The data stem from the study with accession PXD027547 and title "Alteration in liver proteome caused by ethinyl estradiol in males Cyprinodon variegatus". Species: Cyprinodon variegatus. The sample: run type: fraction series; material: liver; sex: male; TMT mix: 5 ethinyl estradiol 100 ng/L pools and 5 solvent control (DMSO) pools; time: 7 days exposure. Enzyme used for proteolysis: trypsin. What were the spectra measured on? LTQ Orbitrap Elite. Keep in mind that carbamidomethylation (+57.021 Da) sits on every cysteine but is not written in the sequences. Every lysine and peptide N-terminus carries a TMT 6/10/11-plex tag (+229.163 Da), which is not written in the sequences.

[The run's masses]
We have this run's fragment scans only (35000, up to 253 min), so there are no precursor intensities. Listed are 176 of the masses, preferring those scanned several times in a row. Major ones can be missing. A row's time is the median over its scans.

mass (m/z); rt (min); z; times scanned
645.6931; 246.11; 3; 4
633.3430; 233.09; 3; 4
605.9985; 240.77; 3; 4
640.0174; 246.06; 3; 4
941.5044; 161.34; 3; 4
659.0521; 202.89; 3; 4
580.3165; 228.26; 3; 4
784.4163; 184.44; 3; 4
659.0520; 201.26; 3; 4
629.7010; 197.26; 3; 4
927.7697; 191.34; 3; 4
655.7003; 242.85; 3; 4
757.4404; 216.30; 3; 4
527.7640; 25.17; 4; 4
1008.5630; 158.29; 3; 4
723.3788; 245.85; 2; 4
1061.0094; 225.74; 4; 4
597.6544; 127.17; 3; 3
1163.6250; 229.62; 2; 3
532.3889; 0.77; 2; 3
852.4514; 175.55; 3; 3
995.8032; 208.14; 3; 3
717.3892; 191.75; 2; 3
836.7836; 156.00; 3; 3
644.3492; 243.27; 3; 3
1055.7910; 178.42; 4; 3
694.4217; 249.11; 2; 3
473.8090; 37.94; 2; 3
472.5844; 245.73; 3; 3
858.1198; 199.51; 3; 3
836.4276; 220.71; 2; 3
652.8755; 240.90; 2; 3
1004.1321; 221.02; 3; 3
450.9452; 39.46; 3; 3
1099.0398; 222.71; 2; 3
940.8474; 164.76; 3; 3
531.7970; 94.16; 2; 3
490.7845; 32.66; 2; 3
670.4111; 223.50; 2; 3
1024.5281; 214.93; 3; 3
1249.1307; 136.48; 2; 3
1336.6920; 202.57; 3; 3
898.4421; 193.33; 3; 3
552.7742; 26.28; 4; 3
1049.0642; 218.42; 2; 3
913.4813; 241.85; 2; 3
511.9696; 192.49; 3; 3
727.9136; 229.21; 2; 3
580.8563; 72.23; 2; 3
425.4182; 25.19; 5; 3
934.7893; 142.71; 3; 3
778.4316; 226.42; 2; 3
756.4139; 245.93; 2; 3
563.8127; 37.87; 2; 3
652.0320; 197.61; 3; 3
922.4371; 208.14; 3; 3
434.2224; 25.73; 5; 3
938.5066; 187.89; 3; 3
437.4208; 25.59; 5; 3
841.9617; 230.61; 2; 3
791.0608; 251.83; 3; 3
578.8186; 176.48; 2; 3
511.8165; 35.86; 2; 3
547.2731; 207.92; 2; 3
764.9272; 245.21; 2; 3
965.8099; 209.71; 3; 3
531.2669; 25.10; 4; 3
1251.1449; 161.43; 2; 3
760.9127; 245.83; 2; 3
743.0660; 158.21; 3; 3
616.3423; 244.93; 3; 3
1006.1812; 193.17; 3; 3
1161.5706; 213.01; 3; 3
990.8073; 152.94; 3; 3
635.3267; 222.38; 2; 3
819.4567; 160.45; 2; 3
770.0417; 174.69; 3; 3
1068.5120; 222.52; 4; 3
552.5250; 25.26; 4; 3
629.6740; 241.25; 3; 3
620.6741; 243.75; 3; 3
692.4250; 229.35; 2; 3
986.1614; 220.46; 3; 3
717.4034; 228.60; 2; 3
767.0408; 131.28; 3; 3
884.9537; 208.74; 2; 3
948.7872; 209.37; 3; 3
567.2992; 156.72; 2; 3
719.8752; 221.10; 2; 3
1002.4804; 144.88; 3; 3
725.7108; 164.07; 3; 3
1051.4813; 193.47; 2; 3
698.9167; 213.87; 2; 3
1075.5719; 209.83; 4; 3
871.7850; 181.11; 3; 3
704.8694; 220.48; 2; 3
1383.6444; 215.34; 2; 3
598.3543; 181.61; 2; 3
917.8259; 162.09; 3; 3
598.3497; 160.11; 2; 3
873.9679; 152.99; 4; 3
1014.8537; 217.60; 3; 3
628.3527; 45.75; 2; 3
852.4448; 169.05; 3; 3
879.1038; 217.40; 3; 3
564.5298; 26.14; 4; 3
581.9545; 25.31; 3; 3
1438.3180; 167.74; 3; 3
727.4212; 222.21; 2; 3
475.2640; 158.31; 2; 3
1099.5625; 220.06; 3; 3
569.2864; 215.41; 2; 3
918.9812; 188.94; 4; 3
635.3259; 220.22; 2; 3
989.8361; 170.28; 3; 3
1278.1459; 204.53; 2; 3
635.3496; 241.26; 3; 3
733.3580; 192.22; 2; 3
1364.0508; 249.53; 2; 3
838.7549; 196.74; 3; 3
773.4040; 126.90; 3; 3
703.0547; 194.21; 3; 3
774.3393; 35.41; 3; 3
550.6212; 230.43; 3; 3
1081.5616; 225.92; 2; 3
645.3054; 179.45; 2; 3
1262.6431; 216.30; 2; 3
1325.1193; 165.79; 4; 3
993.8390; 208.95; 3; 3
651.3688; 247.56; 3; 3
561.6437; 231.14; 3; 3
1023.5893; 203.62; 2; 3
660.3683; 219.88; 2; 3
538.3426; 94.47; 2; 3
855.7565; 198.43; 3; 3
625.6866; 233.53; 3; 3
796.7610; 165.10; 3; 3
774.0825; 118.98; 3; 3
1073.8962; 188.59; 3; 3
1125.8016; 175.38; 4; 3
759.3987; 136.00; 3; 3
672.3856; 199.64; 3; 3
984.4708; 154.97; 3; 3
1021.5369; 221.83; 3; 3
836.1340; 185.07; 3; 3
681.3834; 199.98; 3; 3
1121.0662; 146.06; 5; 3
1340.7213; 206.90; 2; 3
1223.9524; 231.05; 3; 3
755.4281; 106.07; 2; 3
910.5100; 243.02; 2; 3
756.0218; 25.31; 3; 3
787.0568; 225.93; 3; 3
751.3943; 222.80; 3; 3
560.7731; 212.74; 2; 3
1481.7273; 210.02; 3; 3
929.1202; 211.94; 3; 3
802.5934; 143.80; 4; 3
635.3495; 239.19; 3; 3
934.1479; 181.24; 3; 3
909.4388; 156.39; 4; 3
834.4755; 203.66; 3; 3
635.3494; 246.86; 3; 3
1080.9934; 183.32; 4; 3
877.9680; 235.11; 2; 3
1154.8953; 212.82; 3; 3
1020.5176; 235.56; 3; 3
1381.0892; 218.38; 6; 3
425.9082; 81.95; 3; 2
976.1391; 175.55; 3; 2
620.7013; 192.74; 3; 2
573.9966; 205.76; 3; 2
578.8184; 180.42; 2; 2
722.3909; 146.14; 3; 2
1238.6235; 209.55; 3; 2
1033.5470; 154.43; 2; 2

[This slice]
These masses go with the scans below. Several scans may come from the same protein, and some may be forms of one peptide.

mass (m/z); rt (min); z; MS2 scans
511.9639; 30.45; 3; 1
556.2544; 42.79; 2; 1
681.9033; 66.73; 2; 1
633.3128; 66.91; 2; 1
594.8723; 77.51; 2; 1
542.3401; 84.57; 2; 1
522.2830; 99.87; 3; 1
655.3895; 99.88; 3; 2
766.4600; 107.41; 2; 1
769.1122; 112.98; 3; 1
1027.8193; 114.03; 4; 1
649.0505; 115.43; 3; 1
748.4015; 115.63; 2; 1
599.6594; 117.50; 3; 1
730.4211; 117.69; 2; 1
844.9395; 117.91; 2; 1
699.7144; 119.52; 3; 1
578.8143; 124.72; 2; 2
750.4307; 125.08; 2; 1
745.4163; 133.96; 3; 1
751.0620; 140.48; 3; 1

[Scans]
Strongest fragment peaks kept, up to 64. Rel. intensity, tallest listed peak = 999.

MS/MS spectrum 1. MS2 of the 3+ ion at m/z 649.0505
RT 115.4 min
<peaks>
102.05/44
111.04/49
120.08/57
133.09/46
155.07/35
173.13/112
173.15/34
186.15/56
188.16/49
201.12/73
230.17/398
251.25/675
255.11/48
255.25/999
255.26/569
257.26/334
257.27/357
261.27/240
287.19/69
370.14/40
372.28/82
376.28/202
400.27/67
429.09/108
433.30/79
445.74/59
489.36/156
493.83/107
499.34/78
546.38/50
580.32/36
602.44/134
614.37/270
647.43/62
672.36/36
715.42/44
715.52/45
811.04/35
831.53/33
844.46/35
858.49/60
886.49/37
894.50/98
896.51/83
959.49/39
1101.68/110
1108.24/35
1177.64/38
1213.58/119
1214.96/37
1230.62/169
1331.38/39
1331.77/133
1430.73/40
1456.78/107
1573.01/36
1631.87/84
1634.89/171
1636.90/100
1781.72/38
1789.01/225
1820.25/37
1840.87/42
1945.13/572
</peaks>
Fragment assignments:
y1 +K: 376.28
y2 +L: 489.36
y3 +L: 602.44
y4 +I: 715.52
y6(2+) +RD: 493.83
y7 +D: 1101.68
y9 +TE: 1331.77
b1 +G: 287.19
b2 +I: 400.27
b3 +V: 499.34
b4 +D: 614.37
b5 +T: 715.42
b6 +E: 844.46
b7 +D: 959.49
b9 +RD: 1230.62
b10(2+) +I: 672.36
b11 +L: 1456.78
b9-NH3: 1213.58
a2: 372.28
precursor: 1945.13
immonium E: 102.05
whole tag: 230.17
Candidates, best first:
#1 GIVDTEDRDILLK	very strong
Protein: Desmoplakin a (A0A3Q2DHX6)

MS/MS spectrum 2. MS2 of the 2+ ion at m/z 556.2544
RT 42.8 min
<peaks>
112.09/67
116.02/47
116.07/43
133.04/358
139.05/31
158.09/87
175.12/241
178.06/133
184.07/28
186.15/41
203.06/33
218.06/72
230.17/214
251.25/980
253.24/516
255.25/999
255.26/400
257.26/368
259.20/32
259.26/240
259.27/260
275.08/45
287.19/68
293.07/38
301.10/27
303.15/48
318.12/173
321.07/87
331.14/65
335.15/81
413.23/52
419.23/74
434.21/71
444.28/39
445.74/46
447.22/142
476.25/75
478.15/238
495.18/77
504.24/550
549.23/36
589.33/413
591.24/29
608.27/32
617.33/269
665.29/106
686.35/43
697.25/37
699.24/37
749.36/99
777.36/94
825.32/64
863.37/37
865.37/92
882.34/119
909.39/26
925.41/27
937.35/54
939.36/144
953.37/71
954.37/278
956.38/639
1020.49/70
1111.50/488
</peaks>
Fragment assignments:
y1 +R: 175.12
y2 +C: 335.15
y3 +C: 495.18
y4 +I: 608.27
y5 +G: 665.29
y6 +C: 825.32
b1 +G: 287.19
b2 +C: 447.22
b3 +G: 504.24
b4 +I: 617.33
b5 +C: 777.36
y1-NH3: 158.09
y2-NH3: 318.12
y3-NH3: 478.15
y4-NH3: 591.24
a1: 259.20
a2: 419.23
a3: 476.25
a4: 589.33
a5: 749.36
precursor: 1111.50
int CGI: 331.14
immonium R-NH3: 112.09
immonium C(cam): 133.04
whole tag: 230.17
Candidates, best first:
#1 GCGICCR	very strong
Protein: Hepcidin-like (A0A3Q2C927)

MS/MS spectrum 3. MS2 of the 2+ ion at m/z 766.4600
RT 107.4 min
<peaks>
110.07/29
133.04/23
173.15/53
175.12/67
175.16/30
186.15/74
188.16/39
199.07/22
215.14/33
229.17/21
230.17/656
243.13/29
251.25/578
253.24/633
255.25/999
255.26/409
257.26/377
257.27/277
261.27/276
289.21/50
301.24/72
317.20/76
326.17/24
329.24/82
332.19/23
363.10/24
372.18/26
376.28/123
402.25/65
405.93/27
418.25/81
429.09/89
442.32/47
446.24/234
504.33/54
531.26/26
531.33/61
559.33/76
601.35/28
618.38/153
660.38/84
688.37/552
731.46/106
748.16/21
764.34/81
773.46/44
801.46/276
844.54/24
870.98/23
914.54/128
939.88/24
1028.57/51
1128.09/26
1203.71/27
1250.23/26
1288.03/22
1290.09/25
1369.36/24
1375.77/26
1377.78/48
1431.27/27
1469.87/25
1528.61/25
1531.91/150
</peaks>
Fragment assignments:
y1 +K: 376.28
y2 +Q: 504.33
y3 +N: 618.38
y4 +I: 731.46
y5 +I: 844.54
b1 +S: 317.20
b2 +E: 446.24
b3 +L: 559.33
b4 +E: 688.37
b5 +I: 801.46
b6 +I: 914.54
y3-NH3: 601.35
a1: 289.21
a2: 418.25
a3: 531.33
a4: 660.38
a5: 773.46
precursor: 1531.91
int ELE: 372.18
whole tag: 230.17
Candidates, best first:
#1 SELEIINQK	very strong
Protein: Desmoplakin a (A0A3Q2DHX6)

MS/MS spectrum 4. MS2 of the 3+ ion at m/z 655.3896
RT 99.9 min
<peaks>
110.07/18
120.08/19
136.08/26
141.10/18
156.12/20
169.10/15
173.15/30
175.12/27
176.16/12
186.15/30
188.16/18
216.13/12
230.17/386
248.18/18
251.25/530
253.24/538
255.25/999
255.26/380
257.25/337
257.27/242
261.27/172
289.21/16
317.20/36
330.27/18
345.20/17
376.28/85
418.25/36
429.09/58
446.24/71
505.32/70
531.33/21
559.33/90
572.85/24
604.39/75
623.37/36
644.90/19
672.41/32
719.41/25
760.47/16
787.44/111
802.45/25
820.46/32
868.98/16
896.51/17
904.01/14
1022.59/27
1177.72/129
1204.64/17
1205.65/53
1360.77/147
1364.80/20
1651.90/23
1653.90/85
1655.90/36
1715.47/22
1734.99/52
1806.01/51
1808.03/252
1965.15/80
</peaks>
Fragment assignments:
y1 +K: 376.28
y2 +E: 505.32
y3 +V: 604.39
y4 +D: 719.41
y5 +T: 820.46
y6 +K: 1177.72
b1 +S: 317.20
b2 +E: 446.24
b3 +L: 559.33
b4 +L: 672.41
b5 +D: 787.44
b6(2+) +K: 572.85
b7(2+) +T: 623.37
b8 +D: 1360.77
y5-H2O: 802.45
a1: 289.21
a2: 418.25
a3: 531.33
whole tag: 230.17
Candidates, best first:
#1 SELLDKTDVEK	very strong
Protein: Desmoplakin a (A0A3Q2DHX6)

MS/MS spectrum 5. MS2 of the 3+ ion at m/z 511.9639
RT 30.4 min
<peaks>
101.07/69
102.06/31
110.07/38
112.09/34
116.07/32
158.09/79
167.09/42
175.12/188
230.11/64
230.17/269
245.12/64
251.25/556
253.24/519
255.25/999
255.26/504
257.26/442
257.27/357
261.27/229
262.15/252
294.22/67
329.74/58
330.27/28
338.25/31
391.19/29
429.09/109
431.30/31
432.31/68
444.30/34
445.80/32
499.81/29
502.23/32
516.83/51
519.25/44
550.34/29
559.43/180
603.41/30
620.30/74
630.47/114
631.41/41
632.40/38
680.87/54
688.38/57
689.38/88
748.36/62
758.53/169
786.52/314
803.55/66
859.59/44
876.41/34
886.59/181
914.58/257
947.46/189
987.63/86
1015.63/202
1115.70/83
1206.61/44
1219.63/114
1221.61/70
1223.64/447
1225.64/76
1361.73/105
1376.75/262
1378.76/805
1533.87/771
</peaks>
Fragment assignments:
y1 +R: 175.12
y2 +S: 262.15
y3 +E: 391.19
y4 +Q: 519.25
y5 +T: 620.30
y6 +Q: 748.36
y7 +Q: 876.41
y8 +A: 947.46
b1(2+) +K: 294.22
b2(2+) +A: 329.74
b3 +Q: 786.52
b4 +Q: 914.58
b5 +T: 1015.63
y1-NH3: 158.09
y2-NH3: 245.12
y4-NH3: 502.23
a1: 559.43
a2: 630.47
a3: 758.53
a4: 886.59
a5: 987.63
precursor: 1533.87
immonium Q: 101.07
immonium E: 102.06
immonium R-NH3: 112.09
whole tag: 230.17
Candidates, best first:
#1 KAQQTQESR	very strong
Protein: Desmoplakin a (A0A3Q2DHX6)

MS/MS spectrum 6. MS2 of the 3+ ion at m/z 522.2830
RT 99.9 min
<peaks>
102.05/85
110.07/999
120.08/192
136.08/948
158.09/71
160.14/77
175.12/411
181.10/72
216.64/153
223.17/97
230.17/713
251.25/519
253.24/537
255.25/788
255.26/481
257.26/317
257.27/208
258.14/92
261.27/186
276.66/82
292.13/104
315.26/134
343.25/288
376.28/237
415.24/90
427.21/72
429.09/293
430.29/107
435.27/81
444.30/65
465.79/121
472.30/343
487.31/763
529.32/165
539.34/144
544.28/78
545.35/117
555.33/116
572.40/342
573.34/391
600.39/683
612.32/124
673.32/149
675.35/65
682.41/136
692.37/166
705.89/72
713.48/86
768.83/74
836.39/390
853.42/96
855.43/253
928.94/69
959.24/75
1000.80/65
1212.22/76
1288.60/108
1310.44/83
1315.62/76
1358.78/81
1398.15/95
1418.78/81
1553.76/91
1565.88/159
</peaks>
Fragment assignments:
y1 +R: 175.12
y3 +FL: 435.27
y5 +QE: 692.37
y6 +Y: 855.43
b1 +L: 343.25
b2 +E: 472.30
b3 +T: 573.34
y1-NH3: 158.09
y5-NH3: 675.35
b3-H2O: 555.33
a1: 315.26
a2: 444.30
a3: 545.35
immonium E: 102.05
immonium H: 110.07
immonium F: 120.08
immonium Y: 136.08
whole tag: 230.17
Candidates, best first:
#1 LETHYQEFLR	strong
Protein: Desmoplakin a (A0A3Q2DHX6)

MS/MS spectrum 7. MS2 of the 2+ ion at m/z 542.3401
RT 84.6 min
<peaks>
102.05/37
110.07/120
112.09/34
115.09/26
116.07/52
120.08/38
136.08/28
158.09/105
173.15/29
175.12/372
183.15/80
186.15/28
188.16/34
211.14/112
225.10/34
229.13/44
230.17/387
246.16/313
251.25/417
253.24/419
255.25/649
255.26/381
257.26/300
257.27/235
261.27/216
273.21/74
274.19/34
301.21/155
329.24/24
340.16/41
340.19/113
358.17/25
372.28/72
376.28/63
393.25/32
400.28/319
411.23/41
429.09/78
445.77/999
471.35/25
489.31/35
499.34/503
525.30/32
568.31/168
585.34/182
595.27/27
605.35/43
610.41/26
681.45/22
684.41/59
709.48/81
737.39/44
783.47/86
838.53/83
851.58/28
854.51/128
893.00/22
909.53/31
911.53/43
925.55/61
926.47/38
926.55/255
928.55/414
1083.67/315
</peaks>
Fragment assignments:
y1 +R: 175.12
y2 +A: 246.16
y5 +PLE: 585.34
y6 +V: 684.41
y7 +V: 783.47
b1 +A: 301.21
b2 +V: 400.28
b3 +V: 499.34
b5 +PL: 709.48
b6 +E: 838.53
y1-NH3: 158.09
y2-NH3: 229.13
y3-NH3: 358.17
y5-NH3: 568.31
a1: 273.21
a2: 372.28
a3: 471.35
precursor: 1083.67
int PLE: 340.19
int PLEA: 411.23
immonium E: 102.05
immonium R-NH3: 112.09
whole tag: 230.17
Candidates, best first:
#1 AVVPLEAR	very strong
Protein: Transcription elongation regulator 1 (A0A3Q2CZE9)

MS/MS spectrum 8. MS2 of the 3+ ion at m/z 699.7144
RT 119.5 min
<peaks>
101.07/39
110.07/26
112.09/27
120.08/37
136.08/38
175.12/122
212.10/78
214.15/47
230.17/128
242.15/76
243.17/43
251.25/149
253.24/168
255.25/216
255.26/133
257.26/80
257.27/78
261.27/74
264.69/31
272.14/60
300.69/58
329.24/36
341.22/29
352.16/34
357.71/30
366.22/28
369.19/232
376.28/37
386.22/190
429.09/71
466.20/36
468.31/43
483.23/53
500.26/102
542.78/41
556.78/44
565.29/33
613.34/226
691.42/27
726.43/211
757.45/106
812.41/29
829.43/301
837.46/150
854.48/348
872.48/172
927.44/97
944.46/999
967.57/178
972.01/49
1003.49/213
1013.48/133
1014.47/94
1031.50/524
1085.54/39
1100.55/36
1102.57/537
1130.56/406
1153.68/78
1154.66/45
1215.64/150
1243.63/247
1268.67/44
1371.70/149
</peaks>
Fragment assignments:
y1 +R: 175.12
y3 +PN: 386.22
y4 +N: 500.26
y5 +L: 613.34
y6 +L: 726.43
y7 +Q: 854.48
y8 +I: 967.57
y10 +SV: 1153.68
b1 +V: 329.24
b2(2+) +R: 243.17
b3(2+) +D: 300.69
b4(2+) +N: 357.71
b5 +D: 829.43
b6 +D: 944.46
b7 +S: 1031.50
b8 +V: 1130.56
b10 +IQ: 1371.70
y2-NH3: 272.14
y3-NH3: 369.19
y4-NH3: 483.23
y7-NH3: 837.46
b2-NH3: 468.31
b5-NH3: 812.41
b6-NH3: 927.44
b7-H2O: 1013.48
b7-NH3: 1014.47
b8-H2O(2+): 556.78
a7: 1003.49
a8: 1102.57
int NP: 212.10
int IQ-CO: 214.15
int IQ: 242.15
int VIQ: 341.22
immonium Q: 101.07
immonium R-NH3: 112.09
whole tag: 230.17
Candidates, best first:
#1 VRDNDDSVIQLLNPNR	very strong
Protein: Cell adhesion molecule 1 (A0A3Q2EFC9)

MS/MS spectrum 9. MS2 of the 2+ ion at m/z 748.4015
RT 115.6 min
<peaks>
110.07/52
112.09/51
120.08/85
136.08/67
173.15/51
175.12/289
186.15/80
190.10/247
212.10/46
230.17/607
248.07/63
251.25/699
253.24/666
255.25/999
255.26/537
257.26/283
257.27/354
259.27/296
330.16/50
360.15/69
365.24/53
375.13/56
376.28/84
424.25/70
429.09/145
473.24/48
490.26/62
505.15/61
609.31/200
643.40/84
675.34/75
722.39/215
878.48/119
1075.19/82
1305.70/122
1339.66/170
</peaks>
Fragment assignments:
y1 +R: 175.12
y4 +LSD: 490.26
y6 +GQ: 675.34
b3 +YSE: 609.31
b4 +L: 722.39
b6 +VG: 878.48
y3-NH3: 360.15
y4-NH3: 473.24
a1: 365.24
immonium R-NH3: 112.09
immonium Y: 136.08
whole tag: 230.17
Candidates, best first:
#1 YSELVGQLSDR	very strong
Protein: Desmoplakin a (A0A3Q2DHX6)

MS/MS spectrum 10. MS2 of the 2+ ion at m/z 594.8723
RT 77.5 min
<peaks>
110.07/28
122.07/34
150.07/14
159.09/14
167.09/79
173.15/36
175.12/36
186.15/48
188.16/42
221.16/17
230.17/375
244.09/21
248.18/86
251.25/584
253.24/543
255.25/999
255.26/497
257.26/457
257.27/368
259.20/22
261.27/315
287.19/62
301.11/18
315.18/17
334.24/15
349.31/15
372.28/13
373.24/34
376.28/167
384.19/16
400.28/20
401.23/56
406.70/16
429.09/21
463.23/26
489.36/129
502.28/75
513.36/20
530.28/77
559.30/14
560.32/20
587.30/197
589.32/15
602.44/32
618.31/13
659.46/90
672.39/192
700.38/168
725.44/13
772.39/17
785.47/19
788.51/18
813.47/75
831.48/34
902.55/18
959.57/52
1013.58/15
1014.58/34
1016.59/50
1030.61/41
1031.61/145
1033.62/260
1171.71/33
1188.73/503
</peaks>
Fragment assignments:
y1 +K: 376.28
y2 +L: 489.36
y3 +I: 602.44
y4 +G: 659.46
y5 +E: 788.51
y6 +N: 902.55
b1 +G: 287.19
b2 +N: 401.23
b3 +E: 530.28
b4 +G: 587.30
b5 +I: 700.38
b6 +L: 813.47
a1: 259.20
a2: 373.24
a3: 502.28
a4: 559.30
a5: 672.39
a6: 785.47
precursor: 1188.73
whole tag: 230.17
Candidates, best first:
#1 GNEGILK	very strong
Protein: Desmoplakin a (A0A3Q2DHX6)

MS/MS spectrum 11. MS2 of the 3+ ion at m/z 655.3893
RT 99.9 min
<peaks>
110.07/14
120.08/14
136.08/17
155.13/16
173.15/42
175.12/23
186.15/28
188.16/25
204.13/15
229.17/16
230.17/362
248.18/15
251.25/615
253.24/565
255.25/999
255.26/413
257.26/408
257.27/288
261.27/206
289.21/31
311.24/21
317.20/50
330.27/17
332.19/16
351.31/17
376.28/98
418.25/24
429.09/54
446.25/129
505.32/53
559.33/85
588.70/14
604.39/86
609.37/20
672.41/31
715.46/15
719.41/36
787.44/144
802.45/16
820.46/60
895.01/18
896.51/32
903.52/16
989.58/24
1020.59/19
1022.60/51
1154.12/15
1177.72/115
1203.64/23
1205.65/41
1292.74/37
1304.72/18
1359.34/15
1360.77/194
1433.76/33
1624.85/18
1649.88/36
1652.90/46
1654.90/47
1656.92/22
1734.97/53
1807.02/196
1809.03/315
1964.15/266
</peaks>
The same precursor as scan 4 and at about the same time. Shared peaks include that scan's b5, b8, y1, y2, y3, y4, y5 and y6.
Fragment assignments:
y1 +K: 376.28
y2 +E: 505.32
y3 +V: 604.39
y4 +D: 719.41
y5 +T: 820.46
y6 +K: 1177.72
y7 +D: 1292.74
b1 +S: 317.20
b2 +E: 446.25
b3 +L: 559.33
b4 +L: 672.41
b5 +D: 787.44
b8 +KTD: 1360.77
y5-H2O: 802.45
a1: 289.21
a2: 418.25
precursor: 1964.15
whole tag: 230.17
Candidates, best first:
#1 SELLDKTDVEK	very strong
Protein: Desmoplakin a (A0A3Q2DHX6)

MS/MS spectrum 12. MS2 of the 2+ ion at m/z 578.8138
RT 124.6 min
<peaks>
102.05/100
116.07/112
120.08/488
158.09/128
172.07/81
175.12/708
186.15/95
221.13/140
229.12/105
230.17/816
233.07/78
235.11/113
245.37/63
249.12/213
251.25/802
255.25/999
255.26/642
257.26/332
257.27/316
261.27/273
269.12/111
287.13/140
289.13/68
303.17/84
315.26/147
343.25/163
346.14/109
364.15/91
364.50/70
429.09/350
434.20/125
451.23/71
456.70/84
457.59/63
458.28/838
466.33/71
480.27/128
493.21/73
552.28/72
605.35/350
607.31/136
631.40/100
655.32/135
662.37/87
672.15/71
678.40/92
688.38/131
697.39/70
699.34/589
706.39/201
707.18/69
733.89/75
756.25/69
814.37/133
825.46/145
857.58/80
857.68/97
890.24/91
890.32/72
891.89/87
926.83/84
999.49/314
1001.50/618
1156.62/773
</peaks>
Fragment assignments:
y1 +R: 175.12
y3 +FE: 451.23
y4 +T: 552.28
y5 +F: 699.34
y6 +D: 814.37
b1 +I: 343.25
b2 +D: 458.28
b3 +F: 605.35
b4 +T: 706.39
y1-NH3: 158.09
y2-NH3: 287.13
y3-NH3: 434.20
b4-H2O: 688.38
a1: 315.26
a4: 678.40
precursor: 1156.62
int DFT-H2O: 346.14
int DFT: 364.15
immonium E: 102.05
immonium F: 120.08
whole tag: 230.17
Candidates, best first:
#1 IDFTFER	very strong
Protein: AP-1 complex subunit gamma (A0A3Q2DUH2)

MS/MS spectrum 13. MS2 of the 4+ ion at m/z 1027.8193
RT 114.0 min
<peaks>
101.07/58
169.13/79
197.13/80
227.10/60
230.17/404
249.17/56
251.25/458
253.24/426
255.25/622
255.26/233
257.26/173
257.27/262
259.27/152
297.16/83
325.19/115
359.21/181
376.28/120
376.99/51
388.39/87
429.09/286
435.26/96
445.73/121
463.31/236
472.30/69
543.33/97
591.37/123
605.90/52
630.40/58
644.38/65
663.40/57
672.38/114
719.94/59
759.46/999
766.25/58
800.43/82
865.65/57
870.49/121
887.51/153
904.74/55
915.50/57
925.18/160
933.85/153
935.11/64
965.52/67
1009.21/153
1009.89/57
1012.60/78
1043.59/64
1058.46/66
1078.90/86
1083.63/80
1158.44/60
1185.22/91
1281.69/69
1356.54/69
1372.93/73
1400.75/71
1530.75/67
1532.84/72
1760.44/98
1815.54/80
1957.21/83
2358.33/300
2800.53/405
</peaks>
Fragment assignments:
y1 +K: 376.28
y2 +S: 463.31
y3 +Q: 591.37
y5 +PA: 759.46
y6 +Q: 887.51
b1 +E: 359.21
b2 +L: 472.30
b3 +A: 543.33
b4 +E: 672.38
b5 +Q: 800.43
b8 +LGL: 1083.63
b14(2+): 965.52
b16 +KA: 2358.33
b21(3+): 933.85
b23(3+) +PE: 1009.21
y6-NH3: 870.49
y6-H2O(2+): 435.26
a4: 644.38
int QPA: 297.16
int PVQ: 325.19
immonium Q: 101.07
whole tag: 230.17
Candidates, best first:
#1 ELAEQLGLSTADKDKAPGSAEPEPVQPAQSK	very strong
Protein: Eukaryotic translation initiation factor 3 subunit G (EIF3G, A0A3Q2E4Z9)

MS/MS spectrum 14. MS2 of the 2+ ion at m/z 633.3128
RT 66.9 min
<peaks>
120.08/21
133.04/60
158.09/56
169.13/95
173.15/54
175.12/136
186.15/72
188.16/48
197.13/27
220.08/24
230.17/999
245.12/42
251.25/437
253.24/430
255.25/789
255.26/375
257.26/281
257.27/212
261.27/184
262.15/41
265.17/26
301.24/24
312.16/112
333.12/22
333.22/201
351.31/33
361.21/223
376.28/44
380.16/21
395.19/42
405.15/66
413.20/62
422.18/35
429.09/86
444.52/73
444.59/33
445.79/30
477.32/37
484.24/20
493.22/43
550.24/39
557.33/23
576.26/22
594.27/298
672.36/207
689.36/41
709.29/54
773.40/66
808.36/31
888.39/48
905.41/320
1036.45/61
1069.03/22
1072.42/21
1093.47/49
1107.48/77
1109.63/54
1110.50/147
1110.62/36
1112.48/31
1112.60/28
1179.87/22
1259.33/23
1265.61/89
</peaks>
Fragment assignments:
y1 +R: 175.12
y2 +S: 262.15
y3 +C: 422.18
y4 +A: 493.22
y5 +T: 594.27
y6 +D: 709.29
y7 +V: 808.36
y8 +P: 905.41
b1 +M: 361.21
b3 +PV: 557.33
b4 +D: 672.36
b5 +T: 773.40
y1-NH3: 158.09
y2-NH3: 245.12
y3-NH3: 405.15
y5-H2O: 576.26
y8-NH3: 888.39
a1: 333.22
precursor: 1265.61
int PVD: 312.16
int TAC: 333.12
int PVDT: 413.20
int PVDTA: 484.24
immonium C(cam): 133.04
whole tag: 230.17
Candidates, best first:
#1 MPVDTACSR	very strong
Protein: Desmoplakin a (A0A3Q2DHX6)

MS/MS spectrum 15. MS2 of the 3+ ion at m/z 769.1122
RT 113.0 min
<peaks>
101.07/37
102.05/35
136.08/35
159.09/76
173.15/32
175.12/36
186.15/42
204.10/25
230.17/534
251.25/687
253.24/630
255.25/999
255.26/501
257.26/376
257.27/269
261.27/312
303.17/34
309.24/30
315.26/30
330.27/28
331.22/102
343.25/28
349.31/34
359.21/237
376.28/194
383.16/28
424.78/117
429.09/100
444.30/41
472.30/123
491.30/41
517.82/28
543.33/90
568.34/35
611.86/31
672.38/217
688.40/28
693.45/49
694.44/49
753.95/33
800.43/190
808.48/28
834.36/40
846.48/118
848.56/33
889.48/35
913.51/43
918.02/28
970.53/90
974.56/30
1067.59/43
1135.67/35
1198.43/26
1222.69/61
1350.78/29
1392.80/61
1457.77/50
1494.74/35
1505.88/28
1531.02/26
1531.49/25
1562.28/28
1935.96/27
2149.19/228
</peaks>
Relative to scan 13, the neutral mass is about 1802.93 Da lighter. Recurring here: that scan's b1, b2, b3, b4, b5 and y1.
Fragment assignments:
y1 +K: 376.28
y2 +D: 491.30
y3 +K: 848.56
y3(2+): 424.78
y5(2+) +AD: 517.82
y6 +T: 1135.67
y6(2+): 568.34
y7 +S: 1222.69
y7(2+): 611.86
y9 +GL: 1392.80
y10 +L: 1505.88
b1 +E: 359.21
b2 +L: 472.30
b3 +A: 543.33
b4 +E: 672.38
b5 +Q: 800.43
b6 +L: 913.51
b7 +G: 970.53
b12: 1457.77
y9-NH3(2+): 688.40
y11-H2O(2+): 808.48
a1: 331.22
a2: 444.30
immonium Q: 101.07
immonium E: 102.05
whole tag: 230.17
Candidates, best first:
#1 ELAEQLGLSTADKDK	very strong
Protein: Eukaryotic translation initiation factor 3 subunit G (EIF3G, A0A3Q2E4Z9)

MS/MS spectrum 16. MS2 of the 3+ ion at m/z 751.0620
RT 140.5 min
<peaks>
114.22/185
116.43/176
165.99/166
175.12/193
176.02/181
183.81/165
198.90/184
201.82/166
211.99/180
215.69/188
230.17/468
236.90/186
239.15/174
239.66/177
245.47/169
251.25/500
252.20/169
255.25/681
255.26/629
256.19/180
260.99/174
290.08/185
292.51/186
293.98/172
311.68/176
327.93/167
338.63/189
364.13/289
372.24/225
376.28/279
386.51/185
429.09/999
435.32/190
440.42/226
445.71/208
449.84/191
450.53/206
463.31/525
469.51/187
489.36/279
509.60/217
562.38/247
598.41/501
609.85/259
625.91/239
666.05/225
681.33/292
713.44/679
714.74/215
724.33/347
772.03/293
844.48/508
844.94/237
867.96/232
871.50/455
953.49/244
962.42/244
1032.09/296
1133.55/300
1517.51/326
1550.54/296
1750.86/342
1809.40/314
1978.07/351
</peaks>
Fragment assignments:
y1 +K: 376.28
y2 +S: 463.31
y3 +V: 562.38
b2 +AA: 372.24
b4 +LL: 598.41
b5 +D: 713.44
b6 +M: 844.48
b8 +CE: 1133.55
whole tag: 230.17
Candidates, best first:
#1 AALLDMCEGQEELVSK	very strong
Protein: Family with sequence similarity 120 member C (A0A3Q2CRZ1)

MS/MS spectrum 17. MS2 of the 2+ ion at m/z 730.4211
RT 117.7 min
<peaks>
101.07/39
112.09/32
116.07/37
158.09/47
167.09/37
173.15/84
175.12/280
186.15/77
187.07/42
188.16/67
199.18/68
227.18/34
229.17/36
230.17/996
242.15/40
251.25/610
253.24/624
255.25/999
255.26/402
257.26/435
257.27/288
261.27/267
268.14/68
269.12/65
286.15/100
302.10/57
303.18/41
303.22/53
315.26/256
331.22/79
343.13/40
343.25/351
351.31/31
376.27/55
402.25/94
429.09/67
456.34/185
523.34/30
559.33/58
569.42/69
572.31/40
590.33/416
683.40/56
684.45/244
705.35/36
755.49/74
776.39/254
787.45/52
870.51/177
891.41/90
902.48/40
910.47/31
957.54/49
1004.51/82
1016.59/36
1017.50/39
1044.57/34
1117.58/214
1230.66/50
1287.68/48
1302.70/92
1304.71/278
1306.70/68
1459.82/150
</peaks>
Fragment assignments:
y1 +R: 175.12
y2 +Q: 303.18
y5 +SSL: 590.33
y6 +D: 705.35
y7 +A: 776.39
y8 +D: 891.41
y9 +I: 1004.51
y10 +L: 1117.58
b1 +I: 343.25
b2 +L: 456.34
b3 +I: 569.42
b4 +D: 684.45
b5 +A: 755.49
b6 +D: 870.51
b7 +S: 957.54
b8 +S: 1044.57
y1-NH3: 158.09
y2-NH3: 286.15
y5-H2O: 572.31
a1: 315.26
a8: 1016.59
precursor: 1459.82
int DAD: 302.10
immonium Q: 101.07
immonium R-NH3: 112.09
whole tag: 230.17
Candidates, best first:
#1 ILIDADSSLQR	very strong
Protein: Family with sequence similarity 120 member C (A0A3Q2CRZ1)

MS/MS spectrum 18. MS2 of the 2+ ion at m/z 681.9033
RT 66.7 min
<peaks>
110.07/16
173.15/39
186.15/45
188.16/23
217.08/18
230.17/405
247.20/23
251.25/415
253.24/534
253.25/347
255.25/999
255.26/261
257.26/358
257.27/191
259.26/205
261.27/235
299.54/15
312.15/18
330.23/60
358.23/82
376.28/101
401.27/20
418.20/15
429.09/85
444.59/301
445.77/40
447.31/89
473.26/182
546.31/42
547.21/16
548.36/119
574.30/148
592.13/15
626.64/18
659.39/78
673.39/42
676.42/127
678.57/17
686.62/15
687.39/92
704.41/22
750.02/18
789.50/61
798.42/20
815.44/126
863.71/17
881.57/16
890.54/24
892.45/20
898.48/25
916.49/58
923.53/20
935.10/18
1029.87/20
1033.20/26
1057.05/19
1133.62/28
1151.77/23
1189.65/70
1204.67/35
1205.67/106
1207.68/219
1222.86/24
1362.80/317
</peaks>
Fragment assignments:
y1 +K: 376.28
y2 +A: 447.31
y3 +T: 548.36
y4 +Q: 676.42
y5 +L: 789.50
y6 +T: 890.54
b1 +Q: 358.23
b2 +D: 473.26
b3 +T: 574.30
b4 +L: 687.39
b5 +Q: 815.44
b6 +T: 916.49
y4-NH3: 659.39
b5-NH3: 798.42
b6-H2O: 898.48
a1: 330.23
a3: 546.31
precursor-NH3(2+): 673.39
precursor: 1362.80
whole tag: 230.17
Candidates, best first:
#1 QDTLQTAK	very strong
Protein: Desmoplakin a (A0A3Q2DHX6)

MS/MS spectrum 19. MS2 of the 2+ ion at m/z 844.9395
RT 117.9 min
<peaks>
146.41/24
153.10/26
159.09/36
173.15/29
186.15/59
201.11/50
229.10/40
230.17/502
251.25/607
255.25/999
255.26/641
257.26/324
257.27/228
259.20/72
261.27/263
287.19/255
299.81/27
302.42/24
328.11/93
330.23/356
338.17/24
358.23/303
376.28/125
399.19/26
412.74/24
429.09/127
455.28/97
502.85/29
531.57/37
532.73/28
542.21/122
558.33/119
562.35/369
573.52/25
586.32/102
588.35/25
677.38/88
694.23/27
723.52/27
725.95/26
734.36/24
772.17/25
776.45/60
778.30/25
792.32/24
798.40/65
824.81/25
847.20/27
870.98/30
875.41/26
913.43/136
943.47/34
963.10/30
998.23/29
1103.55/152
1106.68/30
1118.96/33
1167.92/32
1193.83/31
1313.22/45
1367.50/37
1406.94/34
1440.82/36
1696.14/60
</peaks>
Fragment assignments:
y1 +K: 376.28
y2 +W: 562.35
y3 +D: 677.38
y4 +V: 776.45
y7 +PDD: 1103.55
b1 +G: 287.19
b2 +A: 358.23
b3 +P: 455.28
b4 +M: 586.32
b6 +PD: 798.40
b7 +D: 913.43
a1: 259.20
a2: 330.23
a4: 558.33
int PDD: 328.11
int PDDVD: 542.21
immonium W: 159.09
whole tag: 230.17
Candidates, best first:
#1 GAPMPDDVDWK	very strong
Protein: P1, F-box associated domain containing (A0A3Q2CXG2)

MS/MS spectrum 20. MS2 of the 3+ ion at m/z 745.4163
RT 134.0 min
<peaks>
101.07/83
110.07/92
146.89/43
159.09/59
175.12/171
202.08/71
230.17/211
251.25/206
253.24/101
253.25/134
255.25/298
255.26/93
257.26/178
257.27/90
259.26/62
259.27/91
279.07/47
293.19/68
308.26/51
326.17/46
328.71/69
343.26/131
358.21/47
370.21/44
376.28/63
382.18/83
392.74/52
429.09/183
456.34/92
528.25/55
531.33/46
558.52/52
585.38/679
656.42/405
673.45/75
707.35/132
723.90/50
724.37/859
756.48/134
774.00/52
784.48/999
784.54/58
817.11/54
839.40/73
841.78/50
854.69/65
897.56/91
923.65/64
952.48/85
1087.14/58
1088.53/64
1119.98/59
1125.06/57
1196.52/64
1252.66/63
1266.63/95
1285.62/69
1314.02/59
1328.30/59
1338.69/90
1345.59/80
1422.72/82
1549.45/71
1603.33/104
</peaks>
Fragment assignments:
y1 +R: 175.12
y4 +ESH: 528.25
y6 +PV: 724.37
y7 +D: 839.40
y8 +I: 952.48
y12: 1266.63
b1 +L: 343.26
b2 +L: 456.34
b3 +E: 585.38
b4 +A: 656.42
b5 +Q: 784.48
b6 +I: 897.56
y3-NH3: 382.18
y6-NH3: 707.35
a5: 756.48
int SGG: 202.08
int IDP: 326.17
immonium Q: 101.07
immonium H: 110.07
whole tag: 230.17
Candidates, best first:
#1 LLEAQIASGGIIDPVESHR	very strong
Protein: Desmoplakin a (A0A3Q2DHX6)

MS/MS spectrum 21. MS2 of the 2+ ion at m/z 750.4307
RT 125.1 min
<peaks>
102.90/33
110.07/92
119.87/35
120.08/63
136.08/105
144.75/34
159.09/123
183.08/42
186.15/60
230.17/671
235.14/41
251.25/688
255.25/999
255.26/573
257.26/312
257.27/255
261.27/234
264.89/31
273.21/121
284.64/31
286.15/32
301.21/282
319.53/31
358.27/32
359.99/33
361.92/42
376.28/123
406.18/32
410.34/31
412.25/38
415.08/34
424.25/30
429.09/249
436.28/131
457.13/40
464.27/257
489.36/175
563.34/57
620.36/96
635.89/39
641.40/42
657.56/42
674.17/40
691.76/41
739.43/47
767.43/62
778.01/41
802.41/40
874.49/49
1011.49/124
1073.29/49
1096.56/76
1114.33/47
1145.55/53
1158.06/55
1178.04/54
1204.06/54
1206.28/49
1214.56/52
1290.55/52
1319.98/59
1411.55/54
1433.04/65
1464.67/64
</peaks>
Fragment assignments:
y1 +K: 376.28
y2 +L: 489.36
b1 +A: 301.21
b2 +Y: 464.27
b3 +V: 563.34
b4 +G: 620.36
b5 +F: 767.43
b7 +ED: 1011.49
a1: 273.21
a2: 436.28
a5: 739.43
immonium F: 120.08
immonium Y: 136.08
whole tag: 230.17
Candidates, best first:
#1 AYVGFEDLK	strong
Protein: Desmoplakin a (A0A3Q2DHX6)

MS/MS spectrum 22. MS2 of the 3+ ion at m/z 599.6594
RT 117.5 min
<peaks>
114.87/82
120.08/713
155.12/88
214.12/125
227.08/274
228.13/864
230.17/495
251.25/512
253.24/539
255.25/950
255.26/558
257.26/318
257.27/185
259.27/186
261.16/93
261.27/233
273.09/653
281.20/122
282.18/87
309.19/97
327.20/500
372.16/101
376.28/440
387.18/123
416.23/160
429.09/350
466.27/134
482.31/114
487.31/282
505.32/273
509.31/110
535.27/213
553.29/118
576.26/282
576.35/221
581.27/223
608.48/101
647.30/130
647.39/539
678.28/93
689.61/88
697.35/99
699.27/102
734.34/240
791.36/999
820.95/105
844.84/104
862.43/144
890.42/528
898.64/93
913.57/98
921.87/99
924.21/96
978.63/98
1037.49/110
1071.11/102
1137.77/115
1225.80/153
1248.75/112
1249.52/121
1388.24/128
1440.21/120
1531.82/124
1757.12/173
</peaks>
Fragment assignments:
y1 +K: 376.28
y2 +E: 505.32
y3 +A: 576.35
y4 +A: 647.39
b2 +AD: 416.23
b3 +C: 576.26
b4 +A: 647.30
b5 +S: 734.34
b6 +G: 791.36
b7 +V: 890.42
b8 +F: 1037.49
y2-H2O: 487.31
a7: 862.43
immonium F: 120.08
whole tag: 230.17
Candidates, best first:
#1 ADCASGVFLAAEK	very strong
Protein: AP-1 complex subunit gamma (A0A3Q2DUH2)

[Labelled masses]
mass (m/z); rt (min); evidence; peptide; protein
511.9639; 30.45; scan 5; KAQQTQESR; Desmoplakin a (A0A3Q2DHX6)
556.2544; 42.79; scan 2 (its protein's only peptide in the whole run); GCGICCR; Hepcidin-like (A0A3Q2C927) (rests on one peptide)
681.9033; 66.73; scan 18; QDTLQTAK; Desmoplakin a (A0A3Q2DHX6)
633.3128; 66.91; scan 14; MPVDTACSR; Desmoplakin a (A0A3Q2DHX6)
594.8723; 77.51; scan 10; GNEGILK; Desmoplakin a (A0A3Q2DHX6)
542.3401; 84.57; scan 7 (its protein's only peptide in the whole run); AVVPLEAR; Transcription elongation regulator 1 (A0A3Q2CZE9) (rests on one peptide)
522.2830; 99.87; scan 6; LETHYQEFLR; Desmoplakin a (A0A3Q2DHX6)
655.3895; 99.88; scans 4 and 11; SELLDKTDVEK; Desmoplakin a (A0A3Q2DHX6)
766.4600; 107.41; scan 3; SELEIINQK; Desmoplakin a (A0A3Q2DHX6)
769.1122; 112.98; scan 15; ELAEQLGLSTADKDK; EIF3G
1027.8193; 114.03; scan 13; ELAEQLGLSTADKDKAPGSAEPEPVQPAQSK; EIF3G
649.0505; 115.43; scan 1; GIVDTEDRDILLK; Desmoplakin a (A0A3Q2DHX6)
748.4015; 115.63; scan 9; YSELVGQLSDR; Desmoplakin a (A0A3Q2DHX6)
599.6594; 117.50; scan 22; ADCASGVFLAAEK; AP-1 complex subunit gamma (A0A3Q2DUH2)
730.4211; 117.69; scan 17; ILIDADSSLQR; Family with sequence similarity 120 member C (A0A3Q2CRZ1)
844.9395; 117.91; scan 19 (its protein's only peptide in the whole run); GAPMPDDVDWK; P1, F-box associated domain containing (A0A3Q2CXG2) (rests on one peptide)
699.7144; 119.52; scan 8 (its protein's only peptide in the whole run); VRDNDDSVIQLLNPNR; Cell adhesion molecule 1 (A0A3Q2EFC9) (rests on one peptide)
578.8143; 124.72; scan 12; IDFTFER; AP-1 complex subunit gamma (A0A3Q2DUH2)
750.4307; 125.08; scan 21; AYVGFEDLK; Desmoplakin a (A0A3Q2DHX6)
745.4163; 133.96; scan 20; LLEAQIASGGIIDPVESHR; Desmoplakin a (A0A3Q2DHX6)
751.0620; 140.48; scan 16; AALLDMCEGQEELVSK; Family with sequence similarity 120 member C (A0A3Q2CRZ1)

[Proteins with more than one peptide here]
- Scans 1, 3, 4, 5, 6, 9, 10, 11, 14, 18, 20 and 21: 11 peptides of Desmoplakin a (A0A3Q2DHX6). These scans cover residues 478-484, 582-591, 741-749, 853-863, 906-913, 1465-1486, 1620-1630, 1762-1780, 1846-1854 and 2091-2099 of its 2255 residues.
- Scans 12 and 22: 2 peptides of AP-1 complex subunit gamma (A0A3Q2DUH2). These scans cover residues 398-410 and 715-721 of its 820 residues.
- Scans 13 and 15: 2 peptides of Eukaryotic translation initiation factor 3 subunit G (EIF3G, A0A3Q2E4Z9). These scans cover residues 155-185 of its 296 residues.
- Scans 16 and 17: 2 peptides of Family with sequence similarity 120 member C (A0A3Q2CRZ1). These scans cover residues 59-69 and 798-813 of its 1033 residues.